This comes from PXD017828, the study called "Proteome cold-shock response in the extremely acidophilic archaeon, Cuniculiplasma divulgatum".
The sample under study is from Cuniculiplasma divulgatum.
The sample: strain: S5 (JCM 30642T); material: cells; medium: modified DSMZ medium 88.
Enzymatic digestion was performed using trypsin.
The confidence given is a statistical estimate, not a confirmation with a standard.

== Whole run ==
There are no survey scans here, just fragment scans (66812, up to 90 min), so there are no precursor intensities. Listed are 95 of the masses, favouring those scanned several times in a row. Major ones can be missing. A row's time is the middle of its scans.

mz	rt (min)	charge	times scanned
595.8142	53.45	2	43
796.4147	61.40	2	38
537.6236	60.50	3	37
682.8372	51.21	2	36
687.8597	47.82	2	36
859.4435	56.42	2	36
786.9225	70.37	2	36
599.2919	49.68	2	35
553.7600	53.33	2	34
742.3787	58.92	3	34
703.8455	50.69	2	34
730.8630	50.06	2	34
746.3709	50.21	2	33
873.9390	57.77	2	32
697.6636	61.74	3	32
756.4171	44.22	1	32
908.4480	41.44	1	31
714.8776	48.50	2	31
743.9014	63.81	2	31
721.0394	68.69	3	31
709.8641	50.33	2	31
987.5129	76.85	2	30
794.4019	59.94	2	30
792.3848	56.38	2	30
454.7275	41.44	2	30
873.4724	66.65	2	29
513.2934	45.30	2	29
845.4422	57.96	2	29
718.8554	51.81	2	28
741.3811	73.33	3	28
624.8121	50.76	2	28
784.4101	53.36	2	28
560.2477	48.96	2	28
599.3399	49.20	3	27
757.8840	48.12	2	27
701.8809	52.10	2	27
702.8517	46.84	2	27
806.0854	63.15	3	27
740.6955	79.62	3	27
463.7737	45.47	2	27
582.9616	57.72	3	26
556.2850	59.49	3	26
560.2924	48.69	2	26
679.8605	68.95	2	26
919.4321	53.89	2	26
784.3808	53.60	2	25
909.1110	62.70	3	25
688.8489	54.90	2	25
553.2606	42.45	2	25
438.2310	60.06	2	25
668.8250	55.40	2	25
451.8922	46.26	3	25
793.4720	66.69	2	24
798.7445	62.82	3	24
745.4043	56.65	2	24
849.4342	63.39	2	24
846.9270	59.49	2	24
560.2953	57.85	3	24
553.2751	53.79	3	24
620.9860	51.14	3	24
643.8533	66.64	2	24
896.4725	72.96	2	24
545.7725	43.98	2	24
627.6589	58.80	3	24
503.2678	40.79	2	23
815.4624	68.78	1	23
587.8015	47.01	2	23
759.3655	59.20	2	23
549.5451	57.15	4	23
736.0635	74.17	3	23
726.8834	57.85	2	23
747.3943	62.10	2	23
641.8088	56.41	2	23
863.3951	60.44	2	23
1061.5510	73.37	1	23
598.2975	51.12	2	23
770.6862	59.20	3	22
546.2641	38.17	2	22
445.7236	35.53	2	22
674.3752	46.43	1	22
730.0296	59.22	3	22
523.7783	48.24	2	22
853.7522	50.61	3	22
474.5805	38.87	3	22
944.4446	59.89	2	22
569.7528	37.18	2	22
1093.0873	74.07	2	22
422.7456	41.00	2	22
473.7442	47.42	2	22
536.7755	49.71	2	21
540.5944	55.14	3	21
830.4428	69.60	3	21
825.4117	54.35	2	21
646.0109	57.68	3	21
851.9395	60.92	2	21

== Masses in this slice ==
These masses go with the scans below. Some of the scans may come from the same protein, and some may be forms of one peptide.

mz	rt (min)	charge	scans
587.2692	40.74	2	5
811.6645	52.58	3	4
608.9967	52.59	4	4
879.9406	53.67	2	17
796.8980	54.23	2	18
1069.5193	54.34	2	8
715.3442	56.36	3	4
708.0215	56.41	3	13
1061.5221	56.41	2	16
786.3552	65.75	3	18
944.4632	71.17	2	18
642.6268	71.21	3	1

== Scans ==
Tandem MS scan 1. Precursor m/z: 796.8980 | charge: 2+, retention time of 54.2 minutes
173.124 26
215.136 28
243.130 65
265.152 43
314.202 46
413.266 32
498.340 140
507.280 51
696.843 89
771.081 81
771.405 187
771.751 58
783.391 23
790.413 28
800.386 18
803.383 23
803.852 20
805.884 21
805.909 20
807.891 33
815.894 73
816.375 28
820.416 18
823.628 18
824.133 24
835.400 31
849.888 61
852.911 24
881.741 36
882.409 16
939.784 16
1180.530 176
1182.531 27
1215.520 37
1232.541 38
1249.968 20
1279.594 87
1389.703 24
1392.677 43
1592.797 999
Interpretation: TVLVGDFNNEESIR (low)
Source protein: Glutamate-1-semialdehyde 2,1-aminomutase (hemL, A0A1N5VTP0), if the peptide is right
Explained peaks:
173.124 26 none
215.136 28 none
243.130 65 none
265.152 43 none
314.202 46 none
413.266 32 none
498.340 140 none
507.280 51 none
696.843 89 y12++
771.081 81 none
771.405 187 none
771.751 58 none
783.391 23 none
790.413 28 none
800.386 18 none
803.383 23 none
803.852 20 none
805.884 21 none
805.909 20 none
807.891 33 none
815.894 73 none
816.375 28 none
820.416 18 none
823.628 18 none
824.133 24 none
835.400 31 none
849.888 61 none
852.911 24 none
881.741 36 none
882.409 16 none
939.784 16 none
1180.530 176 y10
1182.531 27 none
1215.520 37 none
1232.541 38 none
1249.968 20 none
1279.594 87 y11
1389.703 24 none
1392.677 43 y12
1592.797 999 precursor

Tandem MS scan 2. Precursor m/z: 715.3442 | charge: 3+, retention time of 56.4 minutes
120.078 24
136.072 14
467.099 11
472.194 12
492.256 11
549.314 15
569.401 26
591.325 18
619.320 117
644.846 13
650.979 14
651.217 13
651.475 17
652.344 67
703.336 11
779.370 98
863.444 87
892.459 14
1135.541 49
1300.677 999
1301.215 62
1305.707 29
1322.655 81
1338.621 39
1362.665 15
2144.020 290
Interpretation: MPETQSGTEVYNTDPLIVK and a sodium ion in place of a proton (+21.982 Da), position not fixed by the fragments (low)
Source protein: Predicted nucleic-acid-binding protein containing a Zn-ribbon (CPM_1361, A0A1N5VF43), if the peptide is right
Explained peaks:
120.078 24 none
136.072 14 none
467.099 11 none
472.194 12 none
492.256 11 none
549.314 15 none
569.401 26 y5
591.325 18 none
619.320 117 none
644.846 13 none
650.979 14 none
651.217 13 none
651.475 17 none
652.344 67 none
703.336 11 none
779.370 98 none
863.444 87 none
892.459 14 none
1135.541 49 none
1300.677 999 none
1301.215 62 none
1305.707 29 none
1322.655 81 none
1338.621 39 none
1362.665 15 none
2144.020 290 precursor

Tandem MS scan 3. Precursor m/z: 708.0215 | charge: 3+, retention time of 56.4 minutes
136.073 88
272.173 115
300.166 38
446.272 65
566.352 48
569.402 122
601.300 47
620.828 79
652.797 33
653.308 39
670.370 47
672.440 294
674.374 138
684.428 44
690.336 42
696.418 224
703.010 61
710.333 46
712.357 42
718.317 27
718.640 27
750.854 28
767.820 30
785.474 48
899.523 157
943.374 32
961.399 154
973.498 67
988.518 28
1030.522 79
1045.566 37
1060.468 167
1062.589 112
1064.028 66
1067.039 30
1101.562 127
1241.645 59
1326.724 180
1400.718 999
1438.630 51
Interpretation: MPETQSGTEVYNTDPLIVK (fairly high)
Source protein: Predicted nucleic-acid-binding protein containing a Zn-ribbon (CPM_1361, A0A1N5VF43)
Explained peaks:
136.073 88 immonium Y
272.173 115 none
300.166 38 none
446.272 65 none
566.352 48 none
569.402 122 y5
601.300 47 none
620.828 79 none
652.797 33 none
653.308 39 none
670.370 47 none
672.440 294 none
674.374 138 none
684.428 44 y6
690.336 42 none
696.418 224 none
703.010 61 none
710.333 46 none
712.357 42 none
718.317 27 none
718.640 27 none
750.854 28 none
767.820 30 none
785.474 48 y7
899.523 157 y8
943.374 32 b9-H2O
961.399 154 b9
973.498 67 none
988.518 28 none
1030.522 79 none
1045.566 37 y9-NH3
1060.468 167 b10
1062.589 112 y9
1064.028 66 none
1067.039 30 none
1101.562 127 none
1241.645 59 none
1326.724 180 none
1400.718 999 none
1438.630 51 b13

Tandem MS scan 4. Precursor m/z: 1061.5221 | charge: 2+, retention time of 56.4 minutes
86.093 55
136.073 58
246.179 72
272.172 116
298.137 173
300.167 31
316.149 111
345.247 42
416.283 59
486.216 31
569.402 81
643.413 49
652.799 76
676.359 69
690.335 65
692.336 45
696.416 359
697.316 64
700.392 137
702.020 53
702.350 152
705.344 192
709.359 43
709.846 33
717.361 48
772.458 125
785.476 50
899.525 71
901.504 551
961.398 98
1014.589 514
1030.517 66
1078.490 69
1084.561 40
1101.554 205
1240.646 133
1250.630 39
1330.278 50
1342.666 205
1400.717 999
Same neutral mass as scan 3, at another charge and at about the same time. The peaks in common include scan 3's b9, y5, y7 and y8.
Interpretation: MPETQSGTEVYNTDPLIVK (fairly high)
Source protein: Predicted nucleic-acid-binding protein containing a Zn-ribbon (CPM_1361, A0A1N5VF43)
Explained peaks:
86.093 55 none
136.073 58 immonium Y
246.179 72 y2
272.172 116 none
298.137 173 none
300.167 31 none
316.149 111 none
345.247 42 none
416.283 59 none
486.216 31 none
569.402 81 y5
643.413 49 none
652.799 76 none
676.359 69 none
690.335 65 none
692.336 45 none
696.416 359 none
697.316 64 none
700.392 137 none
702.020 53 none
702.350 152 none
705.344 192 none
709.359 43 none
709.846 33 none
717.361 48 none
772.458 125 none
785.476 50 y7
899.525 71 y8
901.504 551 none
961.398 98 b9
1014.589 514 none
1030.517 66 none
1078.490 69 none
1084.561 40 none
1101.554 205 none
1240.646 133 none
1250.630 39 none
1330.278 50 none
1342.666 205 none
1400.717 999 none

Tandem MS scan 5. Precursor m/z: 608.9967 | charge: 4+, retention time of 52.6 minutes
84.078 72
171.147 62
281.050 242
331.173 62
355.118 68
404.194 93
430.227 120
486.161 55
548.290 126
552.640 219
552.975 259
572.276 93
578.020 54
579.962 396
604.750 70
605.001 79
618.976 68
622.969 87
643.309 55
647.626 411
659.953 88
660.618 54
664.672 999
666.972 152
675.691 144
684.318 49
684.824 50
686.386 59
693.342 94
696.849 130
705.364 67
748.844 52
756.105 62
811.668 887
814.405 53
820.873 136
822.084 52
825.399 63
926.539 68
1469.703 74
Interpretation: GHC(+57.02)MFC(+57.02)GSETEWHELPNEGR (fairly high)
Source protein: Predicted nucleic-acid-binding protein containing a Zn-ribbon (CPM_1361, A0A1N5VF43)
Explained peaks:
84.078 72 none
171.147 62 none
281.050 242 none
331.173 62 none
355.118 68 b3
404.194 93 none
430.227 120 none
486.161 55 b4
548.290 126 none
552.640 219 none
552.975 259 none
572.276 93 y5
578.020 54 none
579.962 396 none
604.750 70 precursor-NH3++++
605.001 79 precursor-NH3++++ isotope
618.976 68 none
622.969 87 none
643.309 55 none
647.626 411 none
659.953 88 none
660.618 54 none
664.672 999 none
666.972 152 none
675.691 144 none
684.318 49 y11++
684.824 50 y11++ isotope
686.386 59 none
693.342 94 none
696.849 130 none
705.364 67 none
748.844 52 y12++
756.105 62 none
811.668 887 precursor+++
814.405 53 y7
820.873 136 y14++
822.084 52 none
825.399 63 none
926.539 68 none
1469.703 74 none

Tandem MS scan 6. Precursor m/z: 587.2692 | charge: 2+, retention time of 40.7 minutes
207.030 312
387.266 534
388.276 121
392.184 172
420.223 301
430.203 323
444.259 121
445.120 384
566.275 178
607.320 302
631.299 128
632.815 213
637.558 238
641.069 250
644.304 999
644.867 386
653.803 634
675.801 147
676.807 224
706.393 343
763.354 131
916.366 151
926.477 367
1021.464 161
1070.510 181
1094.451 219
Interpretation: SC(+57.02)GYVYATPR (fairly high)
Source protein: Predicted nucleic-acid-binding protein containing a Zn-ribbon (CPM_1361, A0A1N5VF43)
Explained peaks:
207.030 312 none
387.266 534 none
388.276 121 none
392.184 172 none
420.223 301 none
430.203 323 none
444.259 121 y4
445.120 384 none
566.275 178 none
607.320 302 y5
631.299 128 none
632.815 213 none
637.558 238 none
641.069 250 none
644.304 999 none
644.867 386 none
653.803 634 none
675.801 147 none
676.807 224 none
706.393 343 y6
763.354 131 none
916.366 151 none
926.477 367 y8
1021.464 161 none
1070.510 181 none
1094.451 219 none

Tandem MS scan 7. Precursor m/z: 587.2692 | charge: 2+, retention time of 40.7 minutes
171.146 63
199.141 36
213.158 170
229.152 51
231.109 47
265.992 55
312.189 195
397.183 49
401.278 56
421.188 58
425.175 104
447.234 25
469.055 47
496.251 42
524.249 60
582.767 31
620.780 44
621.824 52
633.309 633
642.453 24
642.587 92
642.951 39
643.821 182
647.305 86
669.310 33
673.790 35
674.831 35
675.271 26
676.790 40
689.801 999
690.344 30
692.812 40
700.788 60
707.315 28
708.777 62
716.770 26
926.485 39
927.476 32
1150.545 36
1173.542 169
Interpretation: SC(+57.02)GYVYATPR (low)
Source protein: Predicted nucleic-acid-binding protein containing a Zn-ribbon (CPM_1361, A0A1N5VF43), if the peptide is right
Explained peaks:
171.146 63 none
199.141 36 none
213.158 170 none
229.152 51 none
231.109 47 none
265.992 55 none
312.189 195 none
397.183 49 none
401.278 56 none
421.188 58 none
425.175 104 none
447.234 25 none
469.055 47 none
496.251 42 none
524.249 60 none
582.767 31 none
620.780 44 none
621.824 52 none
633.309 633 none
642.453 24 none
642.587 92 none
642.951 39 none
643.821 182 none
647.305 86 none
669.310 33 none
673.790 35 none
674.831 35 none
675.271 26 none
676.790 40 none
689.801 999 none
690.344 30 none
692.812 40 none
700.788 60 none
707.315 28 none
708.777 62 none
716.770 26 none
926.485 39 y8
927.476 32 none
1150.545 36 none
1173.542 169 precursor

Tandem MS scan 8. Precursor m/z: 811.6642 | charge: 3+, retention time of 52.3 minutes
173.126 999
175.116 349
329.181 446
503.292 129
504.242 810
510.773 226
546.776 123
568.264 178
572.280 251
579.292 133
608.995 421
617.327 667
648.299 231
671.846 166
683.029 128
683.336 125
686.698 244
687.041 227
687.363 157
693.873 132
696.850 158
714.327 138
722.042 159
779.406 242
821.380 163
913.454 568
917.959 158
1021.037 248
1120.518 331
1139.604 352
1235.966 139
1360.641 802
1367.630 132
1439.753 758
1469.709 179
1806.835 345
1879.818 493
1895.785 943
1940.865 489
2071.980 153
Interpretation: GHC(+57.02)MFC(+57.02)GSETEWHELPNEGR (low)
Source protein: Predicted nucleic-acid-binding protein containing a Zn-ribbon (CPM_1361, A0A1N5VF43), if the peptide is right
Explained peaks:
173.126 999 none
175.116 349 y1
329.181 446 none
503.292 129 none
504.242 810 none
510.773 226 none
546.776 123 none
568.264 178 none
572.280 251 y5
579.292 133 none
608.995 421 none
617.327 667 none
648.299 231 none
671.846 166 none
683.029 128 none
683.336 125 none
686.698 244 none
687.041 227 none
687.363 157 none
693.873 132 none
696.850 158 none
714.327 138 none
722.042 159 none
779.406 242 none
821.380 163 none
913.454 568 none
917.959 158 none
1021.037 248 none
1120.518 331 y9-NH3
1139.604 352 none
1235.966 139 none
1360.641 802 none
1367.630 132 y11
1439.753 758 none
1469.709 179 none
1806.835 345 none
1879.818 493 none
1895.785 943 none
1940.865 489 none
2071.980 153 none

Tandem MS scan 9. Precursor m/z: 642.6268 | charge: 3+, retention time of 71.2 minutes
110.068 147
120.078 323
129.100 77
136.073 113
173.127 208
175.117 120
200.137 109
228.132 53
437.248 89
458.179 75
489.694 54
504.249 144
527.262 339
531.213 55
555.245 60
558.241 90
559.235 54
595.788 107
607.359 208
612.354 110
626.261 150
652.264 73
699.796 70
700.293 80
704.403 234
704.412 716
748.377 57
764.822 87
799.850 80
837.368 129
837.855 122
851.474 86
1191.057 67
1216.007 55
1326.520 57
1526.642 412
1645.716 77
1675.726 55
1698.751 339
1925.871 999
Interpretation: no reliable match

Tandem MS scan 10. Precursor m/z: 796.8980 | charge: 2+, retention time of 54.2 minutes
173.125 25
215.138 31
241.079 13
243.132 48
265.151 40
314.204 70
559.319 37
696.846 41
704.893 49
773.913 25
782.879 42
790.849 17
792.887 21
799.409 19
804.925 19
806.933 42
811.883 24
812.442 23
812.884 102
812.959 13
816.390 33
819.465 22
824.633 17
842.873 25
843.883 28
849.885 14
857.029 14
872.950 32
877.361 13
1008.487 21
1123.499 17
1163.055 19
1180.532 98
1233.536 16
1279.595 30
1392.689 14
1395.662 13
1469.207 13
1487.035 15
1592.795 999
Interpretation: TVLVGDFNNEESIR (fairly high)
Source protein: Glutamate-1-semialdehyde 2,1-aminomutase (hemL, A0A1N5VTP0)
Explained peaks:
173.125 25 a2
215.138 31 none
241.079 13 none
243.132 48 none
265.151 40 none
314.204 70 b3
559.319 37 none
696.846 41 y12++
704.893 49 none
773.913 25 none
782.879 42 none
790.849 17 none
792.887 21 none
799.409 19 none
804.925 19 none
806.933 42 none
811.883 24 none
812.442 23 none
812.884 102 none
812.959 13 none
816.390 33 none
819.465 22 none
824.633 17 none
842.873 25 none
843.883 28 none
849.885 14 none
857.029 14 none
872.950 32 none
877.361 13 none
1008.487 21 y8
1123.499 17 y9
1163.055 19 none
1180.532 98 y10
1233.536 16 none
1279.595 30 y11
1392.689 14 y12
1395.662 13 none
1469.207 13 none
1487.035 15 none
1592.795 999 precursor

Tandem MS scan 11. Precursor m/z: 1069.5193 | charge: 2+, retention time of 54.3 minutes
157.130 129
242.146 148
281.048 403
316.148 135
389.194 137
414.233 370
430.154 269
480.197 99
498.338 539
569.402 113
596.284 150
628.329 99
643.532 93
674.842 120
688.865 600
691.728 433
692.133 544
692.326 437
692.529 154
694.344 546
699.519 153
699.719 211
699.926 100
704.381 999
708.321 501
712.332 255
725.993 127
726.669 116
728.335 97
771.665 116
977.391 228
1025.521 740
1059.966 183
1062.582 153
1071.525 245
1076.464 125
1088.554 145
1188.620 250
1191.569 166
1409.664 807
Compared with scan 3, the neutral mass is about 15.98 Da heavier. Shared peaks include scan 3's y5 and y9. Moved by the same mass: scan 3's b9 to 977.391, b10 to 1076.464.
Interpretation: M(+15.99)PETQSGTEVYNTDPLIVK (low)
Source protein: Predicted nucleic-acid-binding protein containing a Zn-ribbon (CPM_1361, A0A1N5VF43), if the peptide is right
Explained peaks:
157.130 129 none
242.146 148 none
281.048 403 none
316.148 135 none
389.194 137 none
414.233 370 none
430.154 269 none
480.197 99 none
498.338 539 none
569.402 113 y5
596.284 150 none
628.329 99 none
643.532 93 none
674.842 120 none
688.865 600 none
691.728 433 none
692.133 544 none
692.326 437 none
692.529 154 none
694.344 546 none
699.519 153 none
699.719 211 none
699.926 100 none
704.381 999 none
708.321 501 none
712.332 255 none
725.993 127 none
726.669 116 none
728.335 97 none
771.665 116 none
977.391 228 b9
1025.521 740 none
1059.966 183 none
1062.582 153 y9
1071.525 245 none
1076.464 125 b10
1088.554 145 none
1188.620 250 none
1191.569 166 none
1409.664 807 none

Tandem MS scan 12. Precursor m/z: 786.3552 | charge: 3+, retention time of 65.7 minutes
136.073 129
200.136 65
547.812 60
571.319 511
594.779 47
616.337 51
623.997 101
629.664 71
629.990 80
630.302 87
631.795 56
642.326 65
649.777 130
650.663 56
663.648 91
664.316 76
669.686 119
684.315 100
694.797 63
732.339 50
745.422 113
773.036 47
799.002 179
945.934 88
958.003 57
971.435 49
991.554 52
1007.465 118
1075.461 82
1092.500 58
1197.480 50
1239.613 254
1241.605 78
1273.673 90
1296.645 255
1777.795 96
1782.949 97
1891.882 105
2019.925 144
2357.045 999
Interpretation: SSYEIDYIHSYAQDSEFFR (low)
Source protein: Predicted nucleic-acid-binding protein containing a Zn-ribbon (CPM_1361, A0A1N5VF43), if the peptide is right
Explained peaks:
136.073 129 immonium Y
200.136 65 none
547.812 60 none
571.319 511 none
594.779 47 none
616.337 51 none
623.997 101 none
629.664 71 none
629.990 80 none
630.302 87 none
631.795 56 none
642.326 65 none
649.777 130 none
650.663 56 none
663.648 91 none
664.316 76 none
669.686 119 none
684.315 100 none
694.797 63 none
732.339 50 none
745.422 113 none
773.036 47 none
799.002 179 none
945.934 88 y15++
958.003 57 none
971.435 49 b8
991.554 52 none
1007.465 118 none
1075.461 82 none
1092.500 58 none
1197.480 50 none
1239.613 254 none
1241.605 78 none
1273.673 90 none
1296.645 255 none
1777.795 96 y14
1782.949 97 none
1891.882 105 none
2019.925 144 y16
2357.045 999 precursor

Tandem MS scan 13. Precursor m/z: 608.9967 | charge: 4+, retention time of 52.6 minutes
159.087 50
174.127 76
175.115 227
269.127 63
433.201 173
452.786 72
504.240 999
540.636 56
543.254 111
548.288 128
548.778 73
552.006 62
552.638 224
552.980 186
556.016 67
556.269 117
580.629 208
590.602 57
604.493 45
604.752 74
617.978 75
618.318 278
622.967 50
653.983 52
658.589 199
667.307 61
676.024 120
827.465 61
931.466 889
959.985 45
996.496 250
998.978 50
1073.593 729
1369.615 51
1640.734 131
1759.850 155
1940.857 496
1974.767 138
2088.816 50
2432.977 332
Interpretation: GHC(+57.02)MFC(+57.02)GSETEWHELPNEGR (low)
Source protein: Predicted nucleic-acid-binding protein containing a Zn-ribbon (CPM_1361, A0A1N5VF43), if the peptide is right
Explained peaks:
159.087 50 none
174.127 76 none
175.115 227 none
269.127 63 none
433.201 173 none
452.786 72 none
504.240 999 none
540.636 56 none
543.254 111 none
548.288 128 none
548.778 73 none
552.006 62 none
552.638 224 none
552.980 186 none
556.016 67 none
556.269 117 none
580.629 208 none
590.602 57 none
604.493 45 precursor-H2O++++
604.752 74 precursor-NH3++++
617.978 75 none
618.318 278 none
622.967 50 none
653.983 52 none
658.589 199 none
667.307 61 none
676.024 120 none
827.465 61 none
931.466 889 none
959.985 45 none
996.496 250 none
998.978 50 none
1073.593 729 none
1369.615 51 none
1640.734 131 y14
1759.850 155 none
1940.857 496 none
1974.767 138 none
2088.816 50 none
2432.977 332 precursor

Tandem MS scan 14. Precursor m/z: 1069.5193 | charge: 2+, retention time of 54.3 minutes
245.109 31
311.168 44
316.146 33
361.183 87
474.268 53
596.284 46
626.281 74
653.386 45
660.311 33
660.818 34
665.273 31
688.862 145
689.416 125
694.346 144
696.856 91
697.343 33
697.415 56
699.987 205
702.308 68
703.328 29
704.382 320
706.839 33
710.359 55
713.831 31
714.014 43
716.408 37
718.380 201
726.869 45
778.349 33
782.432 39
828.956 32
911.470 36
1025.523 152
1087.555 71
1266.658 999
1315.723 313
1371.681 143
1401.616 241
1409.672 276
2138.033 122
Interpretation: M(+15.99)PETQSGTEVYNTDPLIVK (low)
Source protein: Predicted nucleic-acid-binding protein containing a Zn-ribbon (CPM_1361, A0A1N5VF43), if the peptide is right
Explained peaks:
245.109 31 none
311.168 44 none
316.146 33 none
361.183 87 none
474.268 53 none
596.284 46 none
626.281 74 b6-CH4SO
653.386 45 none
660.311 33 none
660.818 34 none
665.273 31 none
688.862 145 none
689.416 125 none
694.346 144 none
696.856 91 none
697.343 33 none
697.415 56 none
699.987 205 none
702.308 68 none
703.328 29 none
704.382 320 none
706.839 33 none
710.359 55 none
713.831 31 none
714.014 43 none
716.408 37 none
718.380 201 none
726.869 45 none
778.349 33 none
782.432 39 none
828.956 32 none
911.470 36 none
1025.523 152 none
1087.555 71 none
1266.658 999 none
1315.723 313 none
1371.681 143 none
1401.616 241 none
1409.672 276 none
2138.033 122 precursor

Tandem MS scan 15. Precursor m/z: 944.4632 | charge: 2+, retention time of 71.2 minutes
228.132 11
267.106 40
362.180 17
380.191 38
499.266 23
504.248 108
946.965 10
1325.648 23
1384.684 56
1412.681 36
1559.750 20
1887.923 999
Interpretation: NLTFSPTDVYFVPMKE (fairly high)
Source protein: Predicted nucleic-acid-binding protein containing a Zn-ribbon (CPM_1361, A0A1N5VF43)
Explained peaks:
228.132 11 b2
267.106 40 none
362.180 17 none
380.191 38 none
499.266 23 none
504.248 108 y4
946.965 10 none
1325.648 23 y11
1384.684 56 b12
1412.681 36 y12
1559.750 20 y13
1887.923 999 precursor

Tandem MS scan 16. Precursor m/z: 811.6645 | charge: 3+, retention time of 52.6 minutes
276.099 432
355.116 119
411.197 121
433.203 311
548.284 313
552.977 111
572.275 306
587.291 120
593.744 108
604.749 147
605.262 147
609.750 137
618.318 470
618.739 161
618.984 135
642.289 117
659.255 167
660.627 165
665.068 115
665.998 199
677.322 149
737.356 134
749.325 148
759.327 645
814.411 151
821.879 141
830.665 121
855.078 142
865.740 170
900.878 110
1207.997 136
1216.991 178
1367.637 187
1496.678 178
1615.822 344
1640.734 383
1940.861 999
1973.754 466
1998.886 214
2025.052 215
Same neutral mass as scan 5, in a different charge state and at about the same time. Shared peaks include scan 5's b3, y5 and y7.
Interpretation: GHC(+57.02)MFC(+57.02)GSETEWHELPNEGR (fairly high)
Source protein: Predicted nucleic-acid-binding protein containing a Zn-ribbon (CPM_1361, A0A1N5VF43)
Explained peaks:
276.099 432 none
355.116 119 b3
411.197 121 none
433.203 311 none
548.284 313 none
552.977 111 none
572.275 306 y5
587.291 120 none
593.744 108 none
604.749 147 none
605.262 147 none
609.750 137 none
618.318 470 none
618.739 161 none
618.984 135 none
642.289 117 none
659.255 167 none
660.627 165 none
665.068 115 none
665.998 199 none
677.322 149 none
737.356 134 none
749.325 148 none
759.327 645 none
814.411 151 y7
821.879 141 none
830.665 121 none
855.078 142 none
865.740 170 none
900.878 110 y15++
1207.997 136 none
1216.991 178 precursor++
1367.637 187 y11
1496.678 178 y12
1615.822 344 none
1640.734 383 y14
1940.861 999 none
1973.754 466 none
1998.886 214 none
2025.052 215 none

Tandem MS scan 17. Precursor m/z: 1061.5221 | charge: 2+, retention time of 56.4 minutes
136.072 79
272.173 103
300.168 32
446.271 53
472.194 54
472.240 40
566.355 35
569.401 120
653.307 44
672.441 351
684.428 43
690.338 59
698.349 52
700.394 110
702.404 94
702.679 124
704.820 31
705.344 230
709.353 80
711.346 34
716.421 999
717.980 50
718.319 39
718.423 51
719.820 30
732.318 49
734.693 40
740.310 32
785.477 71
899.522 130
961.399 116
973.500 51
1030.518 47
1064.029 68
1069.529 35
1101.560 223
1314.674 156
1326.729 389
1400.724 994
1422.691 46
Same precursor as scan 4 and at about the same time. The peaks in common include that scan's b9, y5, y7 and y8.
Interpretation: MPETQSGTEVYNTDPLIVK (fairly high)
Source protein: Predicted nucleic-acid-binding protein containing a Zn-ribbon (CPM_1361, A0A1N5VF43)
Explained peaks:
136.072 79 none
272.173 103 none
300.168 32 none
446.271 53 none
472.194 54 none
472.240 40 none
566.355 35 none
569.401 120 y5
653.307 44 none
672.441 351 none
684.428 43 y6
690.338 59 none
698.349 52 none
700.394 110 none
702.404 94 none
702.679 124 none
704.820 31 none
705.344 230 none
709.353 80 none
711.346 34 none
716.421 999 none
717.980 50 none
718.319 39 none
718.423 51 none
719.820 30 none
732.318 49 none
734.693 40 none
740.310 32 none
785.477 71 y7
899.522 130 y8
961.399 116 b9
973.500 51 none
1030.518 47 none
1064.029 68 none
1069.529 35 none
1101.560 223 none
1314.674 156 none
1326.729 389 none
1400.724 994 none
1422.691 46 none

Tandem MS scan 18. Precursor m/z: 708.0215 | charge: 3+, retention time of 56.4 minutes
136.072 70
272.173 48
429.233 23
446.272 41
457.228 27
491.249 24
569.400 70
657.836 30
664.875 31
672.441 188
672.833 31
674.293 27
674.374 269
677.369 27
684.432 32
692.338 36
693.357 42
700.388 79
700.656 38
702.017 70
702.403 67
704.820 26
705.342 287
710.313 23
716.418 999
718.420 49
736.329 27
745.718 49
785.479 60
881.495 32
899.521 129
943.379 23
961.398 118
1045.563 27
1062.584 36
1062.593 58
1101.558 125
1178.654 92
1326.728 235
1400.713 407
Same precursor as scan 3 and at about the same time. Recurring here: that scan's b9, y5, y6, y7, y8 and y9.
Interpretation: MPETQSGTEVYNTDPLIVK (fairly high)
Source protein: Predicted nucleic-acid-binding protein containing a Zn-ribbon (CPM_1361, A0A1N5VF43)
Explained peaks:
136.072 70 none
272.173 48 none
429.233 23 none
446.272 41 none
457.228 27 none
491.249 24 none
569.400 70 y5
657.836 30 none
664.875 31 none
672.441 188 none
672.833 31 none
674.293 27 b6
674.374 269 none
677.369 27 none
684.432 32 y6
692.338 36 none
693.357 42 none
700.388 79 none
700.656 38 none
702.017 70 precursor-H2O+++
702.403 67 none
704.820 26 none
705.342 287 none
710.313 23 none
716.418 999 none
718.420 49 none
736.329 27 none
745.718 49 none
785.479 60 y7
881.495 32 none
899.521 129 y8
943.379 23 b9-H2O
961.398 118 b9
1045.563 27 y9-NH3
1062.584 36 y9
1062.593 58 none
1101.558 125 none
1178.654 92 none
1326.728 235 none
1400.713 407 none

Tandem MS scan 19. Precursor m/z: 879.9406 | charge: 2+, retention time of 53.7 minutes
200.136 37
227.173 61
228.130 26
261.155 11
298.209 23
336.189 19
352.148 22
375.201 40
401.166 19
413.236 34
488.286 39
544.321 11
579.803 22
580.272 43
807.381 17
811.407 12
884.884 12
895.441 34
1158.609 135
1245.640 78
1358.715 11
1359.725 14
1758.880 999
Interpretation: none found

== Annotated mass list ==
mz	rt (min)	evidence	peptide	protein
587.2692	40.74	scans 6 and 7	SC(+57.02)GYVYATPR	Predicted nucleic-acid-binding protein containing a Zn-ribbon (A0A1N5VF43)
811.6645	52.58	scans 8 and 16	GHC(+57.02)MFC(+57.02)GSETEWHELPNEGR	Predicted nucleic-acid-binding protein containing a Zn-ribbon (A0A1N5VF43)
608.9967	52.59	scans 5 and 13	GHC(+57.02)MFC(+57.02)GSETEWHELPNEGR	Predicted nucleic-acid-binding protein containing a Zn-ribbon (A0A1N5VF43)
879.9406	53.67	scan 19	unassigned	-
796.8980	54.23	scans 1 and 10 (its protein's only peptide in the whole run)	TVLVGDFNNEESIR	hemL (rests on one peptide)
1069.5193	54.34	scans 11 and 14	M(+15.99)PETQSGTEVYNTDPLIVK (uncertain)	Predicted nucleic-acid-binding protein containing a Zn-ribbon (A0A1N5VF43), if the peptide is right
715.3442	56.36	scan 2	MPETQSGTEVYNTDPLIVK plus a sodium ion in place of a proton (+21.982 Da), site not determined (only a guess)	Predicted nucleic-acid-binding protein containing a Zn-ribbon (A0A1N5VF43), if the peptide is right
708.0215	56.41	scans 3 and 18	MPETQSGTEVYNTDPLIVK	Predicted nucleic-acid-binding protein containing a Zn-ribbon (A0A1N5VF43)
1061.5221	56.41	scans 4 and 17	MPETQSGTEVYNTDPLIVK	Predicted nucleic-acid-binding protein containing a Zn-ribbon (A0A1N5VF43)
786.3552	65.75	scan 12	SSYEIDYIHSYAQDSEFFR (uncertain)	Predicted nucleic-acid-binding protein containing a Zn-ribbon (A0A1N5VF43), if the peptide is right
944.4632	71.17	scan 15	NLTFSPTDVYFVPMKE	Predicted nucleic-acid-binding protein containing a Zn-ribbon (A0A1N5VF43)
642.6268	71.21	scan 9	unassigned	-

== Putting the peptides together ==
- Scans 3, 4, 5, 6, 15, 16, 17 and 18: 4 peptides of Predicted nucleic-acid-binding protein containing a Zn-ribbon (CPM_1361, A0A1N5VF43). These scans cover residues 9-27, 60-89 and 148-163 of its 163 residues. Scans 2, 7, 8, 11, 12, 13 and 14 may belong here too.